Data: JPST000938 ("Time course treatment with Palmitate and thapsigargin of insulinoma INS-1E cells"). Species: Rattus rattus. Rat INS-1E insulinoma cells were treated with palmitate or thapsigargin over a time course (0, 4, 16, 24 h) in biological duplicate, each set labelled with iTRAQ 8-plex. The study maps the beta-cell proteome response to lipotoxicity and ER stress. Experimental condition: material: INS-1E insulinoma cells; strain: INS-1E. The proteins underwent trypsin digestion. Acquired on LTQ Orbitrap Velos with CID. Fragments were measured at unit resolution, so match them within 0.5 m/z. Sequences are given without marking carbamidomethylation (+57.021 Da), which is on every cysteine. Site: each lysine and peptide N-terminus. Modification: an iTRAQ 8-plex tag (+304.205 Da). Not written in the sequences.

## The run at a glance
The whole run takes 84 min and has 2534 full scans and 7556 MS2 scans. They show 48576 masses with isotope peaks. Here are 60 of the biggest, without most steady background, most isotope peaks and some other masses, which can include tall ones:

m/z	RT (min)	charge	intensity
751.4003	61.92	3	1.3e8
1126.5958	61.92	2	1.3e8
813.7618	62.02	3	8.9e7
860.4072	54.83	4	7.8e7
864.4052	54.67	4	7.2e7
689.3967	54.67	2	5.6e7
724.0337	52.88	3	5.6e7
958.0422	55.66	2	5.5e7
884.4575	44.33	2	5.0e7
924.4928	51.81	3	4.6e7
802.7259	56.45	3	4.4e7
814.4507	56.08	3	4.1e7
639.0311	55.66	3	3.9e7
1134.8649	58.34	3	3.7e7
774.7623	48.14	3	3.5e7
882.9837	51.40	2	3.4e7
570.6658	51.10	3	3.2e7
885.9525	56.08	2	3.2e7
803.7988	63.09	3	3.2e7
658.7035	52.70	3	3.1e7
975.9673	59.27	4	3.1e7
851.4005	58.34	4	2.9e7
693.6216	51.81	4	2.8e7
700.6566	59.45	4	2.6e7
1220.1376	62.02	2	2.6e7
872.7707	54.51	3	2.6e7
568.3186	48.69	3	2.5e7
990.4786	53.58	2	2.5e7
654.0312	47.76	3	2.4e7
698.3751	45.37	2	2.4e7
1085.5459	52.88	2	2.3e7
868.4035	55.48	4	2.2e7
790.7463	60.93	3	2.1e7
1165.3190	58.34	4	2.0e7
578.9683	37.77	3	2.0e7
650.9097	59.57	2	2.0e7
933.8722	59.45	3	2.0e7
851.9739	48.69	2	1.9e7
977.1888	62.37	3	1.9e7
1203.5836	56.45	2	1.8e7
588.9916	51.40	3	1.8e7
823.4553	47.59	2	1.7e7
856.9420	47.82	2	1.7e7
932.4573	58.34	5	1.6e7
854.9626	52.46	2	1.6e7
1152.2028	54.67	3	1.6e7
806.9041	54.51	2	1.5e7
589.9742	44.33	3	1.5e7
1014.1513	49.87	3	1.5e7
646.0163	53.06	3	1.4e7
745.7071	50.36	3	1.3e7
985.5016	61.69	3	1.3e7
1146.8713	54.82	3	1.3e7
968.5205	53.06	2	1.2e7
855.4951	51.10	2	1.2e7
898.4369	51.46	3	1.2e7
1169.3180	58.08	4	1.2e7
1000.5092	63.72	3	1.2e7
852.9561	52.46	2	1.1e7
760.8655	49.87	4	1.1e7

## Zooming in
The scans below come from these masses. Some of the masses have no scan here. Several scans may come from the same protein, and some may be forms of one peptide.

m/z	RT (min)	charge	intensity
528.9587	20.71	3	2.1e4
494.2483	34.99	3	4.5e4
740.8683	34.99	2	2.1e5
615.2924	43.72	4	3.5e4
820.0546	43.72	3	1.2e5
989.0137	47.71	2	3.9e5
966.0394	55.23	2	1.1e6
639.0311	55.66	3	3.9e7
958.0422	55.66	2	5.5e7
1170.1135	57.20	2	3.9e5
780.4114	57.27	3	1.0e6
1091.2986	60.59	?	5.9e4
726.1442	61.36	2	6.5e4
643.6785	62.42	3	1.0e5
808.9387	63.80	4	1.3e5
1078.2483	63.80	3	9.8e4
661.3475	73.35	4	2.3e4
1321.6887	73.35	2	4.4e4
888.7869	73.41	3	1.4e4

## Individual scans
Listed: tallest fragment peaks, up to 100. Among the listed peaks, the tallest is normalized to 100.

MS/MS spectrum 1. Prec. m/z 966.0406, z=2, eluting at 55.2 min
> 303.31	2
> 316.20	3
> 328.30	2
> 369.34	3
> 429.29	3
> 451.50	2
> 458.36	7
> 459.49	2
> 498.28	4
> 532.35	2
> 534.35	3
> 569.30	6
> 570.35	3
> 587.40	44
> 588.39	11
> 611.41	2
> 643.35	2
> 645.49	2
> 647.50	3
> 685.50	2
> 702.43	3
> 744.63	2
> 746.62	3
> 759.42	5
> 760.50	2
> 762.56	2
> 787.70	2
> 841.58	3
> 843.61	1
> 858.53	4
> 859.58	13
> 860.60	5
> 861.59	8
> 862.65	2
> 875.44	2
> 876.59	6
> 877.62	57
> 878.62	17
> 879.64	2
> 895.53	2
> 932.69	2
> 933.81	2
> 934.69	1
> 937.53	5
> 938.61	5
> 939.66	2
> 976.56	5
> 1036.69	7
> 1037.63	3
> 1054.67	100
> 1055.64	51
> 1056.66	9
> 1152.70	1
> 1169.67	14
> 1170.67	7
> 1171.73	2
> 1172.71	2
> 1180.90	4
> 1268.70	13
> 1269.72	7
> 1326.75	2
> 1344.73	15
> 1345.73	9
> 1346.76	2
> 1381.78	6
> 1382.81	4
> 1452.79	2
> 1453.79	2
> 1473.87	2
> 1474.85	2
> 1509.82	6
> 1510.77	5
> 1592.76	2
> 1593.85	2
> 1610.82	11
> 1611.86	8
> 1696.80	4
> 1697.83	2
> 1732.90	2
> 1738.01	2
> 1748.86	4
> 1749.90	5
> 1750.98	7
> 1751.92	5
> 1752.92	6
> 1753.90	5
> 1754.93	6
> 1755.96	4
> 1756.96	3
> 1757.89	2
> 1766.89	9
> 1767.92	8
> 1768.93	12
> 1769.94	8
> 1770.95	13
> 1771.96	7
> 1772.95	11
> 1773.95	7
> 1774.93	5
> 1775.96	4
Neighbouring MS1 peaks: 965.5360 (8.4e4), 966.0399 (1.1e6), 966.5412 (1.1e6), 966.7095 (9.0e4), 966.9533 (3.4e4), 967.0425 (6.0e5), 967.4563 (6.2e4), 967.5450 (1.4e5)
What each peak is: none
Peptide matches: unassigned

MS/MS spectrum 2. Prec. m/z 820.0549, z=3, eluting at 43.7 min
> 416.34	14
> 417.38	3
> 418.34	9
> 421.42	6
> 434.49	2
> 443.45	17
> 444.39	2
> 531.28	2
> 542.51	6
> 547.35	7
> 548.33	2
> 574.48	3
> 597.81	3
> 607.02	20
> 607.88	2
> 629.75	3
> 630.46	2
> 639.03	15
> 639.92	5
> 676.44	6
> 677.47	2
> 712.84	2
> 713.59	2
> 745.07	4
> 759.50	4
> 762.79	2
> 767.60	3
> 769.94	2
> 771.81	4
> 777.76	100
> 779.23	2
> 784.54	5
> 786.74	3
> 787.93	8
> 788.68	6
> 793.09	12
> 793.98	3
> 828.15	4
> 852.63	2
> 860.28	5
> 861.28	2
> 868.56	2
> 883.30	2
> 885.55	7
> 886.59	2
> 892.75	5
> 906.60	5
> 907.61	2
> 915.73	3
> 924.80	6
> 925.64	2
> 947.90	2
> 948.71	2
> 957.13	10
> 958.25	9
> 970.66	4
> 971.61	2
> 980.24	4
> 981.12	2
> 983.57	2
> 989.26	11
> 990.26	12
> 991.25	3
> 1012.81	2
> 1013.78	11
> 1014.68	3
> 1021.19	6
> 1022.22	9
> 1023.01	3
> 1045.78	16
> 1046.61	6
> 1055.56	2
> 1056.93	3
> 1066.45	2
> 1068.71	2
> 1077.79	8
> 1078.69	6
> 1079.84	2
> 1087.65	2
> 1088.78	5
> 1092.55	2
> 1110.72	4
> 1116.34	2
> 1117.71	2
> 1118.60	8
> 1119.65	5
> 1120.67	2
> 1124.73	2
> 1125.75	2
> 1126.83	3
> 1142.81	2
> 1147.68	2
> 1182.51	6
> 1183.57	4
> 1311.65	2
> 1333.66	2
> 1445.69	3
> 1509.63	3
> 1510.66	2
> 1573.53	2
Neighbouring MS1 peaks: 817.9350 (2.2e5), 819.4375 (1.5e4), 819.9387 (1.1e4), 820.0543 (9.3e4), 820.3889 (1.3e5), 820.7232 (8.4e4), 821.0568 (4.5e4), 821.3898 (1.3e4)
What each peak is:
- y4, 416.34
- y4 13C, 417.38
- b1, 418.34
- y8^2+, 443.45
- y5, 531.28
- b2, 547.35
- b2 13C, 548.33
- y10^2+, 574.48
- y11^2+, 639.03
- b3, 676.44
- b3 13C, 677.47
- y13^2+, 745.07
- y7, 784.54
- y8, 885.55
- b5, 970.66
- b5 13C, 971.61
- b14-17^2+, 1013.78
- y17^2+, 1021.19
- b14^2+, 1022.22
- b7, 1182.51
- b7 13C, 1183.57
Peptide matches:
* LEEM(ox)FPDEM(ox)DTPRDVAAR (confident)
From: Pre-rRNA-processing protein TSR1 homolog (Tsr1, D3ZEM8, Rattus norvegicus)

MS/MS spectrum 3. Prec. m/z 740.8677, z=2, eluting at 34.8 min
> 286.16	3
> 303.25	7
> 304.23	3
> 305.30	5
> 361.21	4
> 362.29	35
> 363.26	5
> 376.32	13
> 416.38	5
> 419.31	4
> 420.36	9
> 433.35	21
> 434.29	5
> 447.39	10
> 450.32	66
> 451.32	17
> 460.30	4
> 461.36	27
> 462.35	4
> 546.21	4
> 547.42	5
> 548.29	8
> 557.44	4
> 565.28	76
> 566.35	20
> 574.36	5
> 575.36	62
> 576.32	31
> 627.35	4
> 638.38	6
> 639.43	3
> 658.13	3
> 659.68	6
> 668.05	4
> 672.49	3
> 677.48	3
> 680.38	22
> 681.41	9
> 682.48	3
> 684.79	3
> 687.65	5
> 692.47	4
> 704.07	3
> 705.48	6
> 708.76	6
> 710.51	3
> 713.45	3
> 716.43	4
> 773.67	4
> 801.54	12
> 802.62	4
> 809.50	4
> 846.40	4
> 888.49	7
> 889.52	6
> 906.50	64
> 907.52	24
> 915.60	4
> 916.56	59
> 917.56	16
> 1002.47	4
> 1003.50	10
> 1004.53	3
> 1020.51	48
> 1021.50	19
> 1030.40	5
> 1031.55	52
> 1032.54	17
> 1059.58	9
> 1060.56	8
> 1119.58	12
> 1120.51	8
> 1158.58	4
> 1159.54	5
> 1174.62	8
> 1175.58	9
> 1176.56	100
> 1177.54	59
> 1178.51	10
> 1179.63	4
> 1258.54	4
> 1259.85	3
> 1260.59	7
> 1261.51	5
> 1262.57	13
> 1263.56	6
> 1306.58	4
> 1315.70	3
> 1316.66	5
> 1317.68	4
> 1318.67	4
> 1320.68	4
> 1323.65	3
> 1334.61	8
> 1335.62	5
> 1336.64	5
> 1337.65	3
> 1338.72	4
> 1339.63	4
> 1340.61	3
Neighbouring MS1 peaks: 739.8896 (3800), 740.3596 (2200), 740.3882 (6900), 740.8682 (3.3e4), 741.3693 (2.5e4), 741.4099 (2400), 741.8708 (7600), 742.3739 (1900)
What each peak is:
- y2, 303.25
- b1, 362.29
- b1 13C, 363.26
- a2, 433.35
- y3, 450.32
- y3 13C, 451.32
- b2, 461.36
- b2 13C, 462.35
- y4-17, 548.29
- b3-18, 557.44
- y4, 565.28
- y4 13C, 566.35
- b3, 575.36
- b3 13C, 576.32
- b4, 672.49
- y5, 680.38
- y5 13C, 681.41
- b5, 801.54
- b5 13C, 802.62
- y6, 809.50
- y7, 906.50
- y7 13C, 907.52
- b6, 916.56
- b6 13C, 917.56
- y8-18, 1002.47
- y8-17, 1003.50
- y8-17 13C, 1004.53
- y8, 1020.51
- y8 13C, 1021.50
- b7, 1031.55
- b7 13C, 1032.54
- y9, 1119.58
- y9 13C, 1120.51
Peptide matches:
* GVNPEDDFQR (confident)
From: EBNA1 binding protein 2 (Ebna1bp2, M0RDZ0, Rattus norvegicus)

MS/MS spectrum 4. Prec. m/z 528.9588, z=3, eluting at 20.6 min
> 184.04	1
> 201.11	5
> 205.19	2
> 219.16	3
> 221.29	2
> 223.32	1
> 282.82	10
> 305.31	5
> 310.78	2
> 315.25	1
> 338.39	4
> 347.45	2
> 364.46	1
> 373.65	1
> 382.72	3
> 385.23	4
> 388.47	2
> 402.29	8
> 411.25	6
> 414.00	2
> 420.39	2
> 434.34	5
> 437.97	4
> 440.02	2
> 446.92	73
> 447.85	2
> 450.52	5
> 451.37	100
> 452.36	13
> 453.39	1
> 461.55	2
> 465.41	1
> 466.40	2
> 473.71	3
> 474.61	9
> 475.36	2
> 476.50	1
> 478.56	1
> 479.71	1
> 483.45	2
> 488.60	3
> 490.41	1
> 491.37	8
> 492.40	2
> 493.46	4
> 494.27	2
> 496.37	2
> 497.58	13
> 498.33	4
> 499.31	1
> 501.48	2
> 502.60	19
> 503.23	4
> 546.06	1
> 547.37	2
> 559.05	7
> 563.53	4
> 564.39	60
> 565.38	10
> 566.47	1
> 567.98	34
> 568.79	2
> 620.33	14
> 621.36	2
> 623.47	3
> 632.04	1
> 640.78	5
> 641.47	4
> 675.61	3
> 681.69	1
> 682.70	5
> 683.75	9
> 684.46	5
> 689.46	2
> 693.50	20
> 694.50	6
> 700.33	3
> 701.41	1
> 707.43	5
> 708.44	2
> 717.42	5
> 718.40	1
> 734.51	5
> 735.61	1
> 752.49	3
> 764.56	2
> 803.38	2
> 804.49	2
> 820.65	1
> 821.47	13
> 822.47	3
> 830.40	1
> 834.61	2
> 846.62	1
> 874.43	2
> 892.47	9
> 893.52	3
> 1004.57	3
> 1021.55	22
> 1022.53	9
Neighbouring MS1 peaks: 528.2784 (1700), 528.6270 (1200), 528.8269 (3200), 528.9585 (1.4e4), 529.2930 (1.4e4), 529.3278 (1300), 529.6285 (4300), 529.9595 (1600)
What each peak is:
- b4^2+, 382.72
- y4-18^2+, 402.29
- y4^2+, 411.25
- b5^2+, 446.92
- y1, 451.37
- y1 13C, 452.36
- b7^2+, 567.98
- y3, 693.50
- y3 13C, 694.50
- y4, 821.47
- y4 13C, 822.47
- b5-18, 874.43
- b5, 892.47
- b5 13C, 893.52
- y6-18, 1004.57
Peptide matches:
* EENSQLEK (likely)
* EENSQELK (unlikely)
From: POTE ankyrin domain family member 1 (Potefam1l1, A0A8I6A697, Rattus norvegicus), if the peptide is right

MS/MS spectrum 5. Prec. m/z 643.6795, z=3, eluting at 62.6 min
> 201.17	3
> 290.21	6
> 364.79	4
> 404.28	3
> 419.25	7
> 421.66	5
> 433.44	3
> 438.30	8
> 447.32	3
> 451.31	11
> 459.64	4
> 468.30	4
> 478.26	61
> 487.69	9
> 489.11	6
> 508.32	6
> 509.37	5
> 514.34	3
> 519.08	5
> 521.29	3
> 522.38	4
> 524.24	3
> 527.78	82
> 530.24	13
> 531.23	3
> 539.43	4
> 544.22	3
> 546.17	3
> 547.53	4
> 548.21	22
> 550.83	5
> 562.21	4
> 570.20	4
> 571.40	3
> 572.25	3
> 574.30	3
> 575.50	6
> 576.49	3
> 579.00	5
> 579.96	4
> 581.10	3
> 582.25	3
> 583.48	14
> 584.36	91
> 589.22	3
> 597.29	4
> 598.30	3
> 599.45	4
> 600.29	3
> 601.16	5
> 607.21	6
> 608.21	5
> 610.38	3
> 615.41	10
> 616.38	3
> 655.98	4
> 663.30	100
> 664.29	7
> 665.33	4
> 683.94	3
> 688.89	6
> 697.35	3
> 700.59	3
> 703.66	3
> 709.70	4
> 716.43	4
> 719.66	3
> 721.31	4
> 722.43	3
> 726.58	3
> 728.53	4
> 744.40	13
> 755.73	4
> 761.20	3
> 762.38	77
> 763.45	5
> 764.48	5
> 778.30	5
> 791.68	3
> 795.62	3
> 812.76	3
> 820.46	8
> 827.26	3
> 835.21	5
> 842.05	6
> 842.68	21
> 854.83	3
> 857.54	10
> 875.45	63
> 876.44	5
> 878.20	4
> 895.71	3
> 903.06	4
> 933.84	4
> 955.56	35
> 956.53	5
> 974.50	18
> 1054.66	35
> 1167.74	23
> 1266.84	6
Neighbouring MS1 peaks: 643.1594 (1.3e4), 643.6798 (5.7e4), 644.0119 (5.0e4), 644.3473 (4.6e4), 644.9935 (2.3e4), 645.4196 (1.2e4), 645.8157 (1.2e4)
What each peak is:
- y2, 290.21
- y3, 419.25
- y7^2+, 438.30
- b1, 468.30
- y8^2+, 487.69
- b6^2+, 527.78
- y4-18, 530.24
- y4, 548.21
- b7^2+, 584.36
- b2, 615.41
- b2 13C, 616.38
- y5, 663.30
- y5 13C, 664.29
- b3, 728.53
- y6-18, 744.40
- y6, 762.38
- y6 13C, 763.45
- b4, 842.68
- y7, 875.45
- y7 13C, 876.44
- b5, 955.56
- y8, 974.50
- b6, 1054.66
- b7, 1167.74
- b8, 1266.84
Peptide matches:
* YFLNLVLVDEEDR (confident)
From: Vacuolar protein sorting-associated protein 26A (Vps26a, Q6AY86, Rattus norvegicus)

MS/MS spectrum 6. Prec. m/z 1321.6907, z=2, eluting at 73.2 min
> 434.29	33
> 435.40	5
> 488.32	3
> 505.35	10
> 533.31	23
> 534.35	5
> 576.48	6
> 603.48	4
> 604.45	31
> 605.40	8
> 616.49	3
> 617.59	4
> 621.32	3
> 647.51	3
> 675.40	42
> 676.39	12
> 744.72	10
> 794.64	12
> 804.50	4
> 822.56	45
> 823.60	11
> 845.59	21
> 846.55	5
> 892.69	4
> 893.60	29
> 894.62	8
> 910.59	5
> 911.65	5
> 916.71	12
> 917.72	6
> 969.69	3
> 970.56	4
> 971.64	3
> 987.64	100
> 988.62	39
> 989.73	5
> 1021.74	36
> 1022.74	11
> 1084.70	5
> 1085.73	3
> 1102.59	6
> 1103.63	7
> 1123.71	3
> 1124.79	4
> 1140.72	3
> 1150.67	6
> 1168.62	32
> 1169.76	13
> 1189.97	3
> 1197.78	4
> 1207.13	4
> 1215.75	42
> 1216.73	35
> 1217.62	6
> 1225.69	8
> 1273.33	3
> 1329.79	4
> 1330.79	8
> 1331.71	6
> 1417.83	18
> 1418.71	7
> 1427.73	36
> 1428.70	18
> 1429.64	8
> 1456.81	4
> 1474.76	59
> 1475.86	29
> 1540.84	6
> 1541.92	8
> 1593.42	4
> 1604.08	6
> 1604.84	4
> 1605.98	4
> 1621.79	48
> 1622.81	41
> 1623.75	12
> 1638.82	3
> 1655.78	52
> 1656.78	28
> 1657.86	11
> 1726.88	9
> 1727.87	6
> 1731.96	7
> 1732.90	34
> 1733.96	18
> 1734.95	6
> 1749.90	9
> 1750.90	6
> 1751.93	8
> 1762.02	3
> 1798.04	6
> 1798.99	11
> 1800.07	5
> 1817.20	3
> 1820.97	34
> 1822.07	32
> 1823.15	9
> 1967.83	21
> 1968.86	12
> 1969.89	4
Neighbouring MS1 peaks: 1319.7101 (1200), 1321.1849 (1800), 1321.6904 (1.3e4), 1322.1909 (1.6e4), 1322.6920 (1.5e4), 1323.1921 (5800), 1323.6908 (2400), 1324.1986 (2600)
What each peak is:
- b1, 434.29
- b1 13C, 435.40
- y4, 488.32
- a2, 505.35
- b2, 533.31
- b2 13C, 534.35
- a3, 576.48
- b3, 604.45
- b3 13C, 605.40
- y5, 616.49
- a4, 647.51
- b4, 675.40
- b4 13C, 676.39
- a5, 794.64
- b5-18, 804.50
- b5, 822.56
- b5 13C, 823.60
- y7, 845.59
- y7 13C, 846.55
- b6, 893.60
- b6 13C, 894.62
- y8, 916.71
- y8 13C, 917.72
- y9-17, 970.56
- y9, 987.64
- y9 13C, 988.62
- b7, 1021.74
- b7 13C, 1022.74
- y10-18, 1084.70
- y10-18 13C, 1085.73
- y10, 1102.59
- a8, 1140.72
- b8-18, 1150.67
- b8, 1168.62
- b8 13C, 1169.76
- y11, 1215.75
- y11 13C, 1216.73
- b9, 1225.69
- y12, 1330.79
- y12 13C, 1331.71
- y13, 1417.83
- y13 13C, 1418.71
- b11, 1427.73
- b11 13C, 1428.70
- y14-18, 1456.81
- y14, 1474.76
- y14 13C, 1475.86
- b12, 1540.84
- y15, 1621.79
- y15 13C, 1622.81
- b13-17, 1638.82
- b13, 1655.78
- b13 13C, 1656.78
- b14, 1726.88
- b14 13C, 1727.87
- y16-18, 1731.96
- y16-17, 1732.90
- y16-17 13C, 1733.96
- y16, 1749.90
- y16 13C, 1750.90
- b15, 1798.04
- y17, 1820.97
- y17 13C, 1822.07
- y18, 1967.83
- y18 13C, 1968.86
Peptide matches:
* EVAAFAQFGSDLDAATQQLLSR (confident)
From: ATP synthase F(1) complex subunit alpha, mitochondrial (Atp5f1a, P15999, Rattus norvegicus)

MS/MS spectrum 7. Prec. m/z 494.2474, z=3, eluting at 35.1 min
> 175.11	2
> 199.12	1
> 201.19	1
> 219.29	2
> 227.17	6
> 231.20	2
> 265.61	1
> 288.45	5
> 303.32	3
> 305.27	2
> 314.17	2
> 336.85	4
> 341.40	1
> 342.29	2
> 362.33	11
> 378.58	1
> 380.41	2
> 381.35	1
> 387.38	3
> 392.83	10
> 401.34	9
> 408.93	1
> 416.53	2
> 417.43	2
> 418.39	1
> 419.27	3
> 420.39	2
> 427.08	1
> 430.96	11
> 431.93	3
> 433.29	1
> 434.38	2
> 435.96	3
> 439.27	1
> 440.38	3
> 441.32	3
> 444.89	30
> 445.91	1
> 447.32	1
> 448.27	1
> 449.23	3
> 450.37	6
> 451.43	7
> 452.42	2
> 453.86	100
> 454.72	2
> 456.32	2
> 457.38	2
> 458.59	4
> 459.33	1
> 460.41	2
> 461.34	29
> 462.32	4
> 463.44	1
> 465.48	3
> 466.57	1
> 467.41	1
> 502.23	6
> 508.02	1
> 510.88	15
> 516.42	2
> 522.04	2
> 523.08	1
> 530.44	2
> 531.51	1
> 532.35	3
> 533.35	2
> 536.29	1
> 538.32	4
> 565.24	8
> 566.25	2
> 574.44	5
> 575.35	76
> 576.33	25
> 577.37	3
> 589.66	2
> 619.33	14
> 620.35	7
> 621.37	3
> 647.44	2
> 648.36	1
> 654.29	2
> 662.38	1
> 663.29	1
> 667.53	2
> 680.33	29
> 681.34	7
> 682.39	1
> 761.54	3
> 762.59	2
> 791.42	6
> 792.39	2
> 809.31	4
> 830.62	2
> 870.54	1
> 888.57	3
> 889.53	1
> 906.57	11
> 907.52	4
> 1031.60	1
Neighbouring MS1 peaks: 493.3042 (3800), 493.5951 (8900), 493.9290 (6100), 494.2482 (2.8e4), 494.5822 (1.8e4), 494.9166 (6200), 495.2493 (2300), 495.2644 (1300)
Same neutral mass as scan 3, at another charge and at about the same time. The peaks in common include that scan's b2, b3, y2, y3, y4, y5, y6 and y7.
What each peak is:
- y1, 175.11
- y2, 303.32
- b1, 362.33
- b5^2+, 401.34
- y7-18^2+, 444.89
- y3, 450.37
- y7^2+, 453.86
- b2, 461.34
- b2 13C, 462.32
- y8^2+, 510.88
- b7^2+, 516.42
- y4, 565.24
- y4 13C, 566.25
- b3, 575.35
- b3 13C, 576.33
- y5, 680.33
- y5 13C, 681.34
- y6, 809.31
- y7, 906.57
- y7 13C, 907.52
Peptide matches:
* GVNPEDDFQR (confident)
From: EBNA1 binding protein 2 (Ebna1bp2, M0RDZ0, Rattus norvegicus)

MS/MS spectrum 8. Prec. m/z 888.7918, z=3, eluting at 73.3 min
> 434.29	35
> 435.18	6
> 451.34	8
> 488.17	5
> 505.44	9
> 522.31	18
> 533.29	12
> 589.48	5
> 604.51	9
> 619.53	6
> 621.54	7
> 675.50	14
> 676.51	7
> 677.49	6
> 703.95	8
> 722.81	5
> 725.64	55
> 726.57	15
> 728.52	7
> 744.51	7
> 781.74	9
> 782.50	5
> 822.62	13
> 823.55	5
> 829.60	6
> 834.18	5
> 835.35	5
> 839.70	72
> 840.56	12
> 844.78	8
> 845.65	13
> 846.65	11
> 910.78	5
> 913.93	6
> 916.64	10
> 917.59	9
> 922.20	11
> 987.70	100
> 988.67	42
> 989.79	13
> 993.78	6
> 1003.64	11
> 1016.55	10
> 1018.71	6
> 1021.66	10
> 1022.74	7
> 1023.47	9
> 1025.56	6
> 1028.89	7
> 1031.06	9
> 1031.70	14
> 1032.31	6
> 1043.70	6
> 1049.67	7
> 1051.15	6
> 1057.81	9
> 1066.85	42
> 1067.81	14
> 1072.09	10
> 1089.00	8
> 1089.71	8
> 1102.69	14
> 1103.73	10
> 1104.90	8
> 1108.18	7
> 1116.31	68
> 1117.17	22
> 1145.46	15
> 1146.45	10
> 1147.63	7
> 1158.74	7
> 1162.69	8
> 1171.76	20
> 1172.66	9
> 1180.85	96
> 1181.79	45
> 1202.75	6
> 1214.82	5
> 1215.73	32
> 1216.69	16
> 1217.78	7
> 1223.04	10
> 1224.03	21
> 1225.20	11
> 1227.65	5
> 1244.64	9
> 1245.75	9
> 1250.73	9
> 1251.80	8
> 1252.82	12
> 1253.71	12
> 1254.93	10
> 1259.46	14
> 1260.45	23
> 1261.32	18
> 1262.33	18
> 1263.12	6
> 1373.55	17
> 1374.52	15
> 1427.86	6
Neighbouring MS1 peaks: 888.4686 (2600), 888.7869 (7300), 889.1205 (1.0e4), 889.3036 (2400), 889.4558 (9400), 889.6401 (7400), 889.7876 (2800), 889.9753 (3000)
Compared with scan 6, this peptide measures about 21.99 Da heavier. Recurring here: that scan's b3, b4, b7, y7, y8, y9, y10 and y11.
What each peak is:
- b1, 434.29
- b1 13C, 435.18
- a2, 505.44
- b2, 533.29
- b3, 604.51
- b4, 675.50
- b4 13C, 676.51
- b11^2+, 725.64
- y6, 744.51
- y15^2+ or b5, 822.62
- b13^2+, 839.70
- y7, 845.65
- y8, 916.64
- y17^2+, 922.20
- y9, 987.70
- y9 13C, 988.67
- b7-18, 1003.64
- b7, 1021.66
- b7 13C, 1022.74
- y19^2+, 1031.06
- y20^2+, 1066.85
- y10, 1102.69
- y10 13C, 1103.73
- y21^2+, 1116.31
- y11, 1215.73
- y11 13C, 1216.69
- b21^2+, 1245.75
Peptide matches:
* EVAAFAQFGSDLDAATQQLLSR with a sodium ion in place of a proton (+21.982 Da); the site is not settled (probable)
From: ATP synthase F(1) complex subunit alpha, mitochondrial (Atp5f1a, P15999, Rattus norvegicus)

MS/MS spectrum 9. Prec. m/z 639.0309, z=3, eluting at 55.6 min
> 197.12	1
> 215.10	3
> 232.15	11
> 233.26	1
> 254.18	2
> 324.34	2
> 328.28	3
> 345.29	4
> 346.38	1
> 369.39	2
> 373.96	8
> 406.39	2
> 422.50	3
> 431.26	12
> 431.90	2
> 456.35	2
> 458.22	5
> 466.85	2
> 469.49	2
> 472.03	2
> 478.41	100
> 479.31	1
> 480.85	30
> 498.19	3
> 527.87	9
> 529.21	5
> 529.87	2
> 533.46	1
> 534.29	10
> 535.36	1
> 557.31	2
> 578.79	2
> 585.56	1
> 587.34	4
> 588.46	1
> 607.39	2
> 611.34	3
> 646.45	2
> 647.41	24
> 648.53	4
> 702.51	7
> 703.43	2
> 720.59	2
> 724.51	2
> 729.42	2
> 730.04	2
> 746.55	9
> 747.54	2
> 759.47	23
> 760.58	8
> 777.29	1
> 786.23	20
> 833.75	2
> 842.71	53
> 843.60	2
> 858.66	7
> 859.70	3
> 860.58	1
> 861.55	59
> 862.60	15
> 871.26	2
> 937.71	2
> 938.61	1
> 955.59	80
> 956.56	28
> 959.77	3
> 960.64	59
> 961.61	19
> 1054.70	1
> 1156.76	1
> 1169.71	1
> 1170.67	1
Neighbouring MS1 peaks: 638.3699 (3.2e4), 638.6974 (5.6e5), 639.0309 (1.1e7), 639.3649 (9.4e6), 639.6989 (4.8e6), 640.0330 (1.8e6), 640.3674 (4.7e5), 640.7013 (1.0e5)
What each peak is:
- y2-17, 215.10
- y2, 232.15
- y3-17, 328.28
- y3, 345.29
- b6^2+, 431.26
- y4, 458.22
- y9^2+, 478.41
- b7^2+, 480.85
- y10^2+, 527.87
- b3, 534.29
- b3 13C, 535.36
- y5, 587.34
- y5 13C, 588.46
- b10^2+, 607.39
- b4, 647.41
- b4 13C, 648.53
- y6, 702.51
- y6 13C, 703.43
- b12^2+, 729.42
- b5, 746.55
- b5 13C, 747.54
- y7, 759.47
- y7 13C, 760.58
- b13^2+, 786.23
- b14^2+, 842.71
- y8, 858.66
- y8 13C, 859.70
- b6, 861.55
- b6 13C, 862.60
- b15^2+, 871.26
- y9, 955.59
- y9 13C, 956.56
- b7, 960.64
- b7 13C, 961.61
- b9, 1156.76
- y11, 1169.71
Peptide matches:
* TGAIVDVPVGDELLGR (confident)
From: ATP synthase F(1) complex subunit alpha, mitochondrial (Atp5f1a, P15999, Rattus norvegicus)

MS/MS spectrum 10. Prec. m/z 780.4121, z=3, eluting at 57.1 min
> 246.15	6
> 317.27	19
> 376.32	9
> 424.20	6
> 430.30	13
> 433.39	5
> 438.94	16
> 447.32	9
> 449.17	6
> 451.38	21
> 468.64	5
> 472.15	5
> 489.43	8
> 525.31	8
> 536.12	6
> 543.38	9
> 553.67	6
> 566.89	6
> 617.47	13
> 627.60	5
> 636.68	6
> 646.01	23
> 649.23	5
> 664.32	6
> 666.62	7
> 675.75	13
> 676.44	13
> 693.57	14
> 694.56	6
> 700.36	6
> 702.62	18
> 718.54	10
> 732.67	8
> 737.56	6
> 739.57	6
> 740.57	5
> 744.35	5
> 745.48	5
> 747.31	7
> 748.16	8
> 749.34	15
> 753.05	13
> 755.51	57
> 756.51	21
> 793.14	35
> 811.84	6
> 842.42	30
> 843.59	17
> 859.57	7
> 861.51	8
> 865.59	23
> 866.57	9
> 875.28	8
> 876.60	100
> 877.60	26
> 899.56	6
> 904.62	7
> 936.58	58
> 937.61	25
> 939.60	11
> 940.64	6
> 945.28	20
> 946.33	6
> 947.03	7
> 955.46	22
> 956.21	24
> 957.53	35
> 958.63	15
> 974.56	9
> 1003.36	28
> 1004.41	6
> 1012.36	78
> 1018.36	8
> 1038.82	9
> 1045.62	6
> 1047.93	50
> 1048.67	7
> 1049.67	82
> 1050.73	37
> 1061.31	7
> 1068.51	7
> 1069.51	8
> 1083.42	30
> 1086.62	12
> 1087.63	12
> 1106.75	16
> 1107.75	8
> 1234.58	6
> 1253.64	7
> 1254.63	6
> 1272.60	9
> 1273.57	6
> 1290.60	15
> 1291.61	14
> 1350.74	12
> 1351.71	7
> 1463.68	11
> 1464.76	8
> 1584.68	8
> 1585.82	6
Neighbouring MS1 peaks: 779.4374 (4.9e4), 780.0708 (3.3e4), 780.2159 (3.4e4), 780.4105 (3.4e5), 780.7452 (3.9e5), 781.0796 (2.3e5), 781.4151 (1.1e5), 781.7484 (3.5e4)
What each peak is:
- y2, 246.15
- y3, 317.27
- b1, 376.32
- y4, 430.30
- b2, 489.43
- y5-18 or b7^2+, 525.31
- y5, 543.38
- b3 or y11^2+, 617.47
- b9^2+, 627.60
- y12^2+, 646.01
- y13-18^2+, 693.57
- y13^2+, 702.62
- b4, 718.54
- y7-18, 737.56
- b11^2+, 749.34
- y7, 755.51
- y7 13C, 756.51
- b12^2+, 793.14
- y8, 842.42
- y8 13C, 843.59
- b5, 865.59
- b5 13C, 866.57
- b6, 936.58
- b6 13C, 937.61
- b15^2+, 955.46
- y9, 957.53
- y9 13C, 958.63
- b16^2+, 1012.36
- b17-18^2+, 1038.82
- b17^2+, 1047.93
- b7, 1049.67
- b7 13C, 1050.73
- y10-17, 1069.51
- b18^2+, 1083.42
- y10, 1086.62
- b8, 1106.75
- b8 13C, 1107.75
- b9, 1253.64
- b9 13C, 1254.63
- y12-18, 1272.60
- y12, 1290.60
- y12 13C, 1291.61
- b12, 1584.68
- b12 13C, 1585.82
Peptide matches:
* ALQTFAIGM(ox)EDSPDLLAAR (confident)
From: Asparagine synthetase [glutamine-hydrolyzing] (Asns, P49088, Rattus norvegicus)

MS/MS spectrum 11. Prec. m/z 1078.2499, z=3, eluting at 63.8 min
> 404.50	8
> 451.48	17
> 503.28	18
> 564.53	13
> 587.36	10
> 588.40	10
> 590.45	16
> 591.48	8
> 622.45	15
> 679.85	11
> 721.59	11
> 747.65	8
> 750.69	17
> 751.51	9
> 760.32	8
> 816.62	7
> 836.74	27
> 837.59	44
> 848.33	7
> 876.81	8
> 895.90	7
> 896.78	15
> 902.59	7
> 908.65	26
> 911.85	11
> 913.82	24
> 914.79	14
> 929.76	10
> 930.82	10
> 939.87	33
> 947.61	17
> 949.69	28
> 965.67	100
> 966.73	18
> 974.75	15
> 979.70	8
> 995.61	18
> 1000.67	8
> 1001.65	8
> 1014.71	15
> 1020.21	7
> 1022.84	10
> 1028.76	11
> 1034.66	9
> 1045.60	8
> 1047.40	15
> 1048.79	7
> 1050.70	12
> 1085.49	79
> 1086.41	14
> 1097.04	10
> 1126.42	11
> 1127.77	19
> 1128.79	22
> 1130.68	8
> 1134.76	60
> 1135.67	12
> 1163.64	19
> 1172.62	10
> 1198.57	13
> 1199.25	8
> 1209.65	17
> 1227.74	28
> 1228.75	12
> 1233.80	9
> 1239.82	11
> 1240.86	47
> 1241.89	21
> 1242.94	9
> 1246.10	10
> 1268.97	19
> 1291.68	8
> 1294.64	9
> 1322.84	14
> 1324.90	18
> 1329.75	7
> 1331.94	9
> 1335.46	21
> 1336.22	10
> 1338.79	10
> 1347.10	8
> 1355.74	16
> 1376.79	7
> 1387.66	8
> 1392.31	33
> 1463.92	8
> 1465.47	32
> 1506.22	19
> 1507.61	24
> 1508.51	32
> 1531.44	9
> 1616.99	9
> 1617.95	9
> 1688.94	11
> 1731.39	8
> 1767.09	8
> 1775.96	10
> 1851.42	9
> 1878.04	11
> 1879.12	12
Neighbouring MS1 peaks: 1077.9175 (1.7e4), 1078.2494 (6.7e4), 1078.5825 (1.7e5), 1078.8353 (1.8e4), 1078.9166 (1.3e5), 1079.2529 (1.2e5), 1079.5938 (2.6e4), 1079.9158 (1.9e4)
What each peak is:
- y1, 451.48
- y2, 564.53
- b3, 590.45
- b3 13C, 591.48
- y5, 837.59
- y6, 908.65
- b6, 913.82
- b6 13C, 914.79
- b14^2+ or y14^2+, 939.87
- y7-18, 947.61
- y7, 965.67
- y7 13C, 966.73
- a7, 1000.67
- b7, 1028.76
- b16^2+, 1085.49
- b8, 1127.77
- b17^2+, 1134.76
- y9, 1227.74
- y9 13C, 1228.75
- b9, 1240.86
- b9 13C, 1241.89
- b21-18^2+, 1268.97
- b22^2+, 1335.46
- y10-17, 1338.79
- y10, 1355.74
- b12 or y12, 1616.99
- b14, 1878.04
- b14 13C, 1879.12
Peptide matches:
* VVSPIIDVINM(ox)DNFQYVGASADLK (confident)
From: Polypeptide N-acetylgalactosaminyltransferase (Galnt2, D3ZFD2, Rattus norvegicus)

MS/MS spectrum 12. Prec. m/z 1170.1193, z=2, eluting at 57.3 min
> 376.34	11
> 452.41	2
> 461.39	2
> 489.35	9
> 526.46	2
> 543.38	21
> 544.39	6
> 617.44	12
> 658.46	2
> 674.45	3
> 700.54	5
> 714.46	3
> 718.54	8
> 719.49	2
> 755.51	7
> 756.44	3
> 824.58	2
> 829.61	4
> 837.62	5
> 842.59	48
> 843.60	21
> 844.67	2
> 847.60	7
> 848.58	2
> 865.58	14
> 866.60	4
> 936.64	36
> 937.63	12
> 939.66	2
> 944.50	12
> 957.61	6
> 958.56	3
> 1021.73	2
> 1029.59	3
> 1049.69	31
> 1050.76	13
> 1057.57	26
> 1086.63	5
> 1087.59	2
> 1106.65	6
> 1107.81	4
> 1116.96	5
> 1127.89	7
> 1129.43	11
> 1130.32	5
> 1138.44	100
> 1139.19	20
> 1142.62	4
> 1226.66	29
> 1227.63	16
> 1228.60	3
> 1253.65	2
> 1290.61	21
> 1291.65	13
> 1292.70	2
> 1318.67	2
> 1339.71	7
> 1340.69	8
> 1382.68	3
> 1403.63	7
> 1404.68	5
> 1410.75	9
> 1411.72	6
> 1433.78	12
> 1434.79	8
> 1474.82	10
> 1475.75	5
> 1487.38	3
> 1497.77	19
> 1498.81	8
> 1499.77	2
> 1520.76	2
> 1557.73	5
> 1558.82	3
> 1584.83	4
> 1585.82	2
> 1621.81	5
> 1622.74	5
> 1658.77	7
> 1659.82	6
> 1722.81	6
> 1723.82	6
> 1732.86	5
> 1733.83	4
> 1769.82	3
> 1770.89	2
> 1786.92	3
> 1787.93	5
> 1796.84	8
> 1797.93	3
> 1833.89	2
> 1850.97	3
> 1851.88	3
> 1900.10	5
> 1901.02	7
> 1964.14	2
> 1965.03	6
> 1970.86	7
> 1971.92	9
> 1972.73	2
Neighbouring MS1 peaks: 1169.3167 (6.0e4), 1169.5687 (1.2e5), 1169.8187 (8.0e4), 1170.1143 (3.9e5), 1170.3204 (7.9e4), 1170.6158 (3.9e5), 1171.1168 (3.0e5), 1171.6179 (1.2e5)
Same neutral mass as scan 10, at another charge and at about the same time. The peaks in common include that scan's b9, b12, y5, y7, y8, y9, y10 and y12.
What each peak is:
- b1, 376.34
- a2, 461.39
- b2, 489.35
- y5-17, 526.46
- y5, 543.38
- y5 13C, 544.39
- b3, 617.44
- y6, 658.46
- b4-18, 700.54
- b4, 718.54
- b4 13C, 719.49
- y7, 755.51
- y7 13C, 756.44
- y8-18, 824.58
- a5, 837.62
- y8, 842.59
- y8 13C, 843.60
- b5-18, 847.60
- b5, 865.58
- b5 13C, 866.60
- b6, 936.64
- b6 13C, 937.63
- y9-18, 939.66
- y9, 957.61
- y9 13C, 958.56
- a7, 1021.73
- b7, 1049.69
- b7 13C, 1050.76
- y10, 1086.63
- y10 13C, 1087.59
- b8, 1106.65
- b8 13C, 1107.81
- b9, 1253.65
- y12, 1290.61
- y12 13C, 1291.65
- b10, 1382.68
- y14, 1474.82
- y14 13C, 1475.75
- b11, 1497.77
- b11 13C, 1498.81
- b12, 1584.83
- b12 13C, 1585.82
- y15, 1621.81
- y15 13C, 1622.74
- y16, 1722.81
- y16 13C, 1723.82
- b14, 1796.84
- b14 13C, 1797.93
- y17-17, 1833.89
- y17, 1850.97
- y17 13C, 1851.88
- y18, 1964.14
Peptide matches:
* ALQTFAIGM(ox)EDSPDLLAAR (probable)
From: Asparagine synthetase [glutamine-hydrolyzing] (Asns, P49088, Rattus norvegicus)

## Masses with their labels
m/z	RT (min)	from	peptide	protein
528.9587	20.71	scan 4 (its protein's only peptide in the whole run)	EENSQLEK (uncertain)	Potefam1l1, if the peptide is right (rests on one peptide)
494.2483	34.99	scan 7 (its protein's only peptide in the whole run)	GVNPEDDFQR	Ebna1bp2 (rests on one peptide)
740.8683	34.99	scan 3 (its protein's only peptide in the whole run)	GVNPEDDFQR	Ebna1bp2 (rests on one peptide)
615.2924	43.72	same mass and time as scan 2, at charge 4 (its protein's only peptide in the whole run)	LEEM(ox)FPDEM(ox)DTPRDVAAR	Tsr1 (rests on one peptide)
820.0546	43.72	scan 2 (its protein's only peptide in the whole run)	LEEM(ox)FPDEM(ox)DTPRDVAAR	Tsr1 (rests on one peptide)
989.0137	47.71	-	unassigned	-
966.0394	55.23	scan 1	unassigned	-
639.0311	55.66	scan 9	TGAIVDVPVGDELLGR	Atp5f1a
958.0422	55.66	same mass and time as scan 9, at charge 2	TGAIVDVPVGDELLGR	Atp5f1a
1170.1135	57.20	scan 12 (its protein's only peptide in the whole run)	ALQTFAIGM(ox)EDSPDLLAAR	Asns (rests on one peptide)
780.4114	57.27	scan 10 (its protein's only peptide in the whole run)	ALQTFAIGM(ox)EDSPDLLAAR	Asns (rests on one peptide)
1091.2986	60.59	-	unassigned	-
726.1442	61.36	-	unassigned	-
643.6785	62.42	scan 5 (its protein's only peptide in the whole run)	YFLNLVLVDEEDR	Vps26a (rests on one peptide)
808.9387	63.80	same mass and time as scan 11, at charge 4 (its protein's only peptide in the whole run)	VVSPIIDVINM(ox)DNFQYVGASADLK	Galnt2 (rests on one peptide)
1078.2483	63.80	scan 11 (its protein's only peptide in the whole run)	VVSPIIDVINM(ox)DNFQYVGASADLK	Galnt2 (rests on one peptide)
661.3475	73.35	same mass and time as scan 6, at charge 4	EVAAFAQFGSDLDAATQQLLSR	Atp5f1a
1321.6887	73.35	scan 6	EVAAFAQFGSDLDAATQQLLSR	Atp5f1a
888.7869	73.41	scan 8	EVAAFAQFGSDLDAATQQLLSR plus a sodium ion in place of a proton (+21.982 Da), site not determined	Atp5f1a

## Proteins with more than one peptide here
- Scans 6, 8 and 9: 2 peptides of ATP synthase F(1) complex subunit alpha, mitochondrial (Atp5f1a, P15999, Rattus norvegicus). These scans cover residues 134-149 and 442-463 of its 553 residues.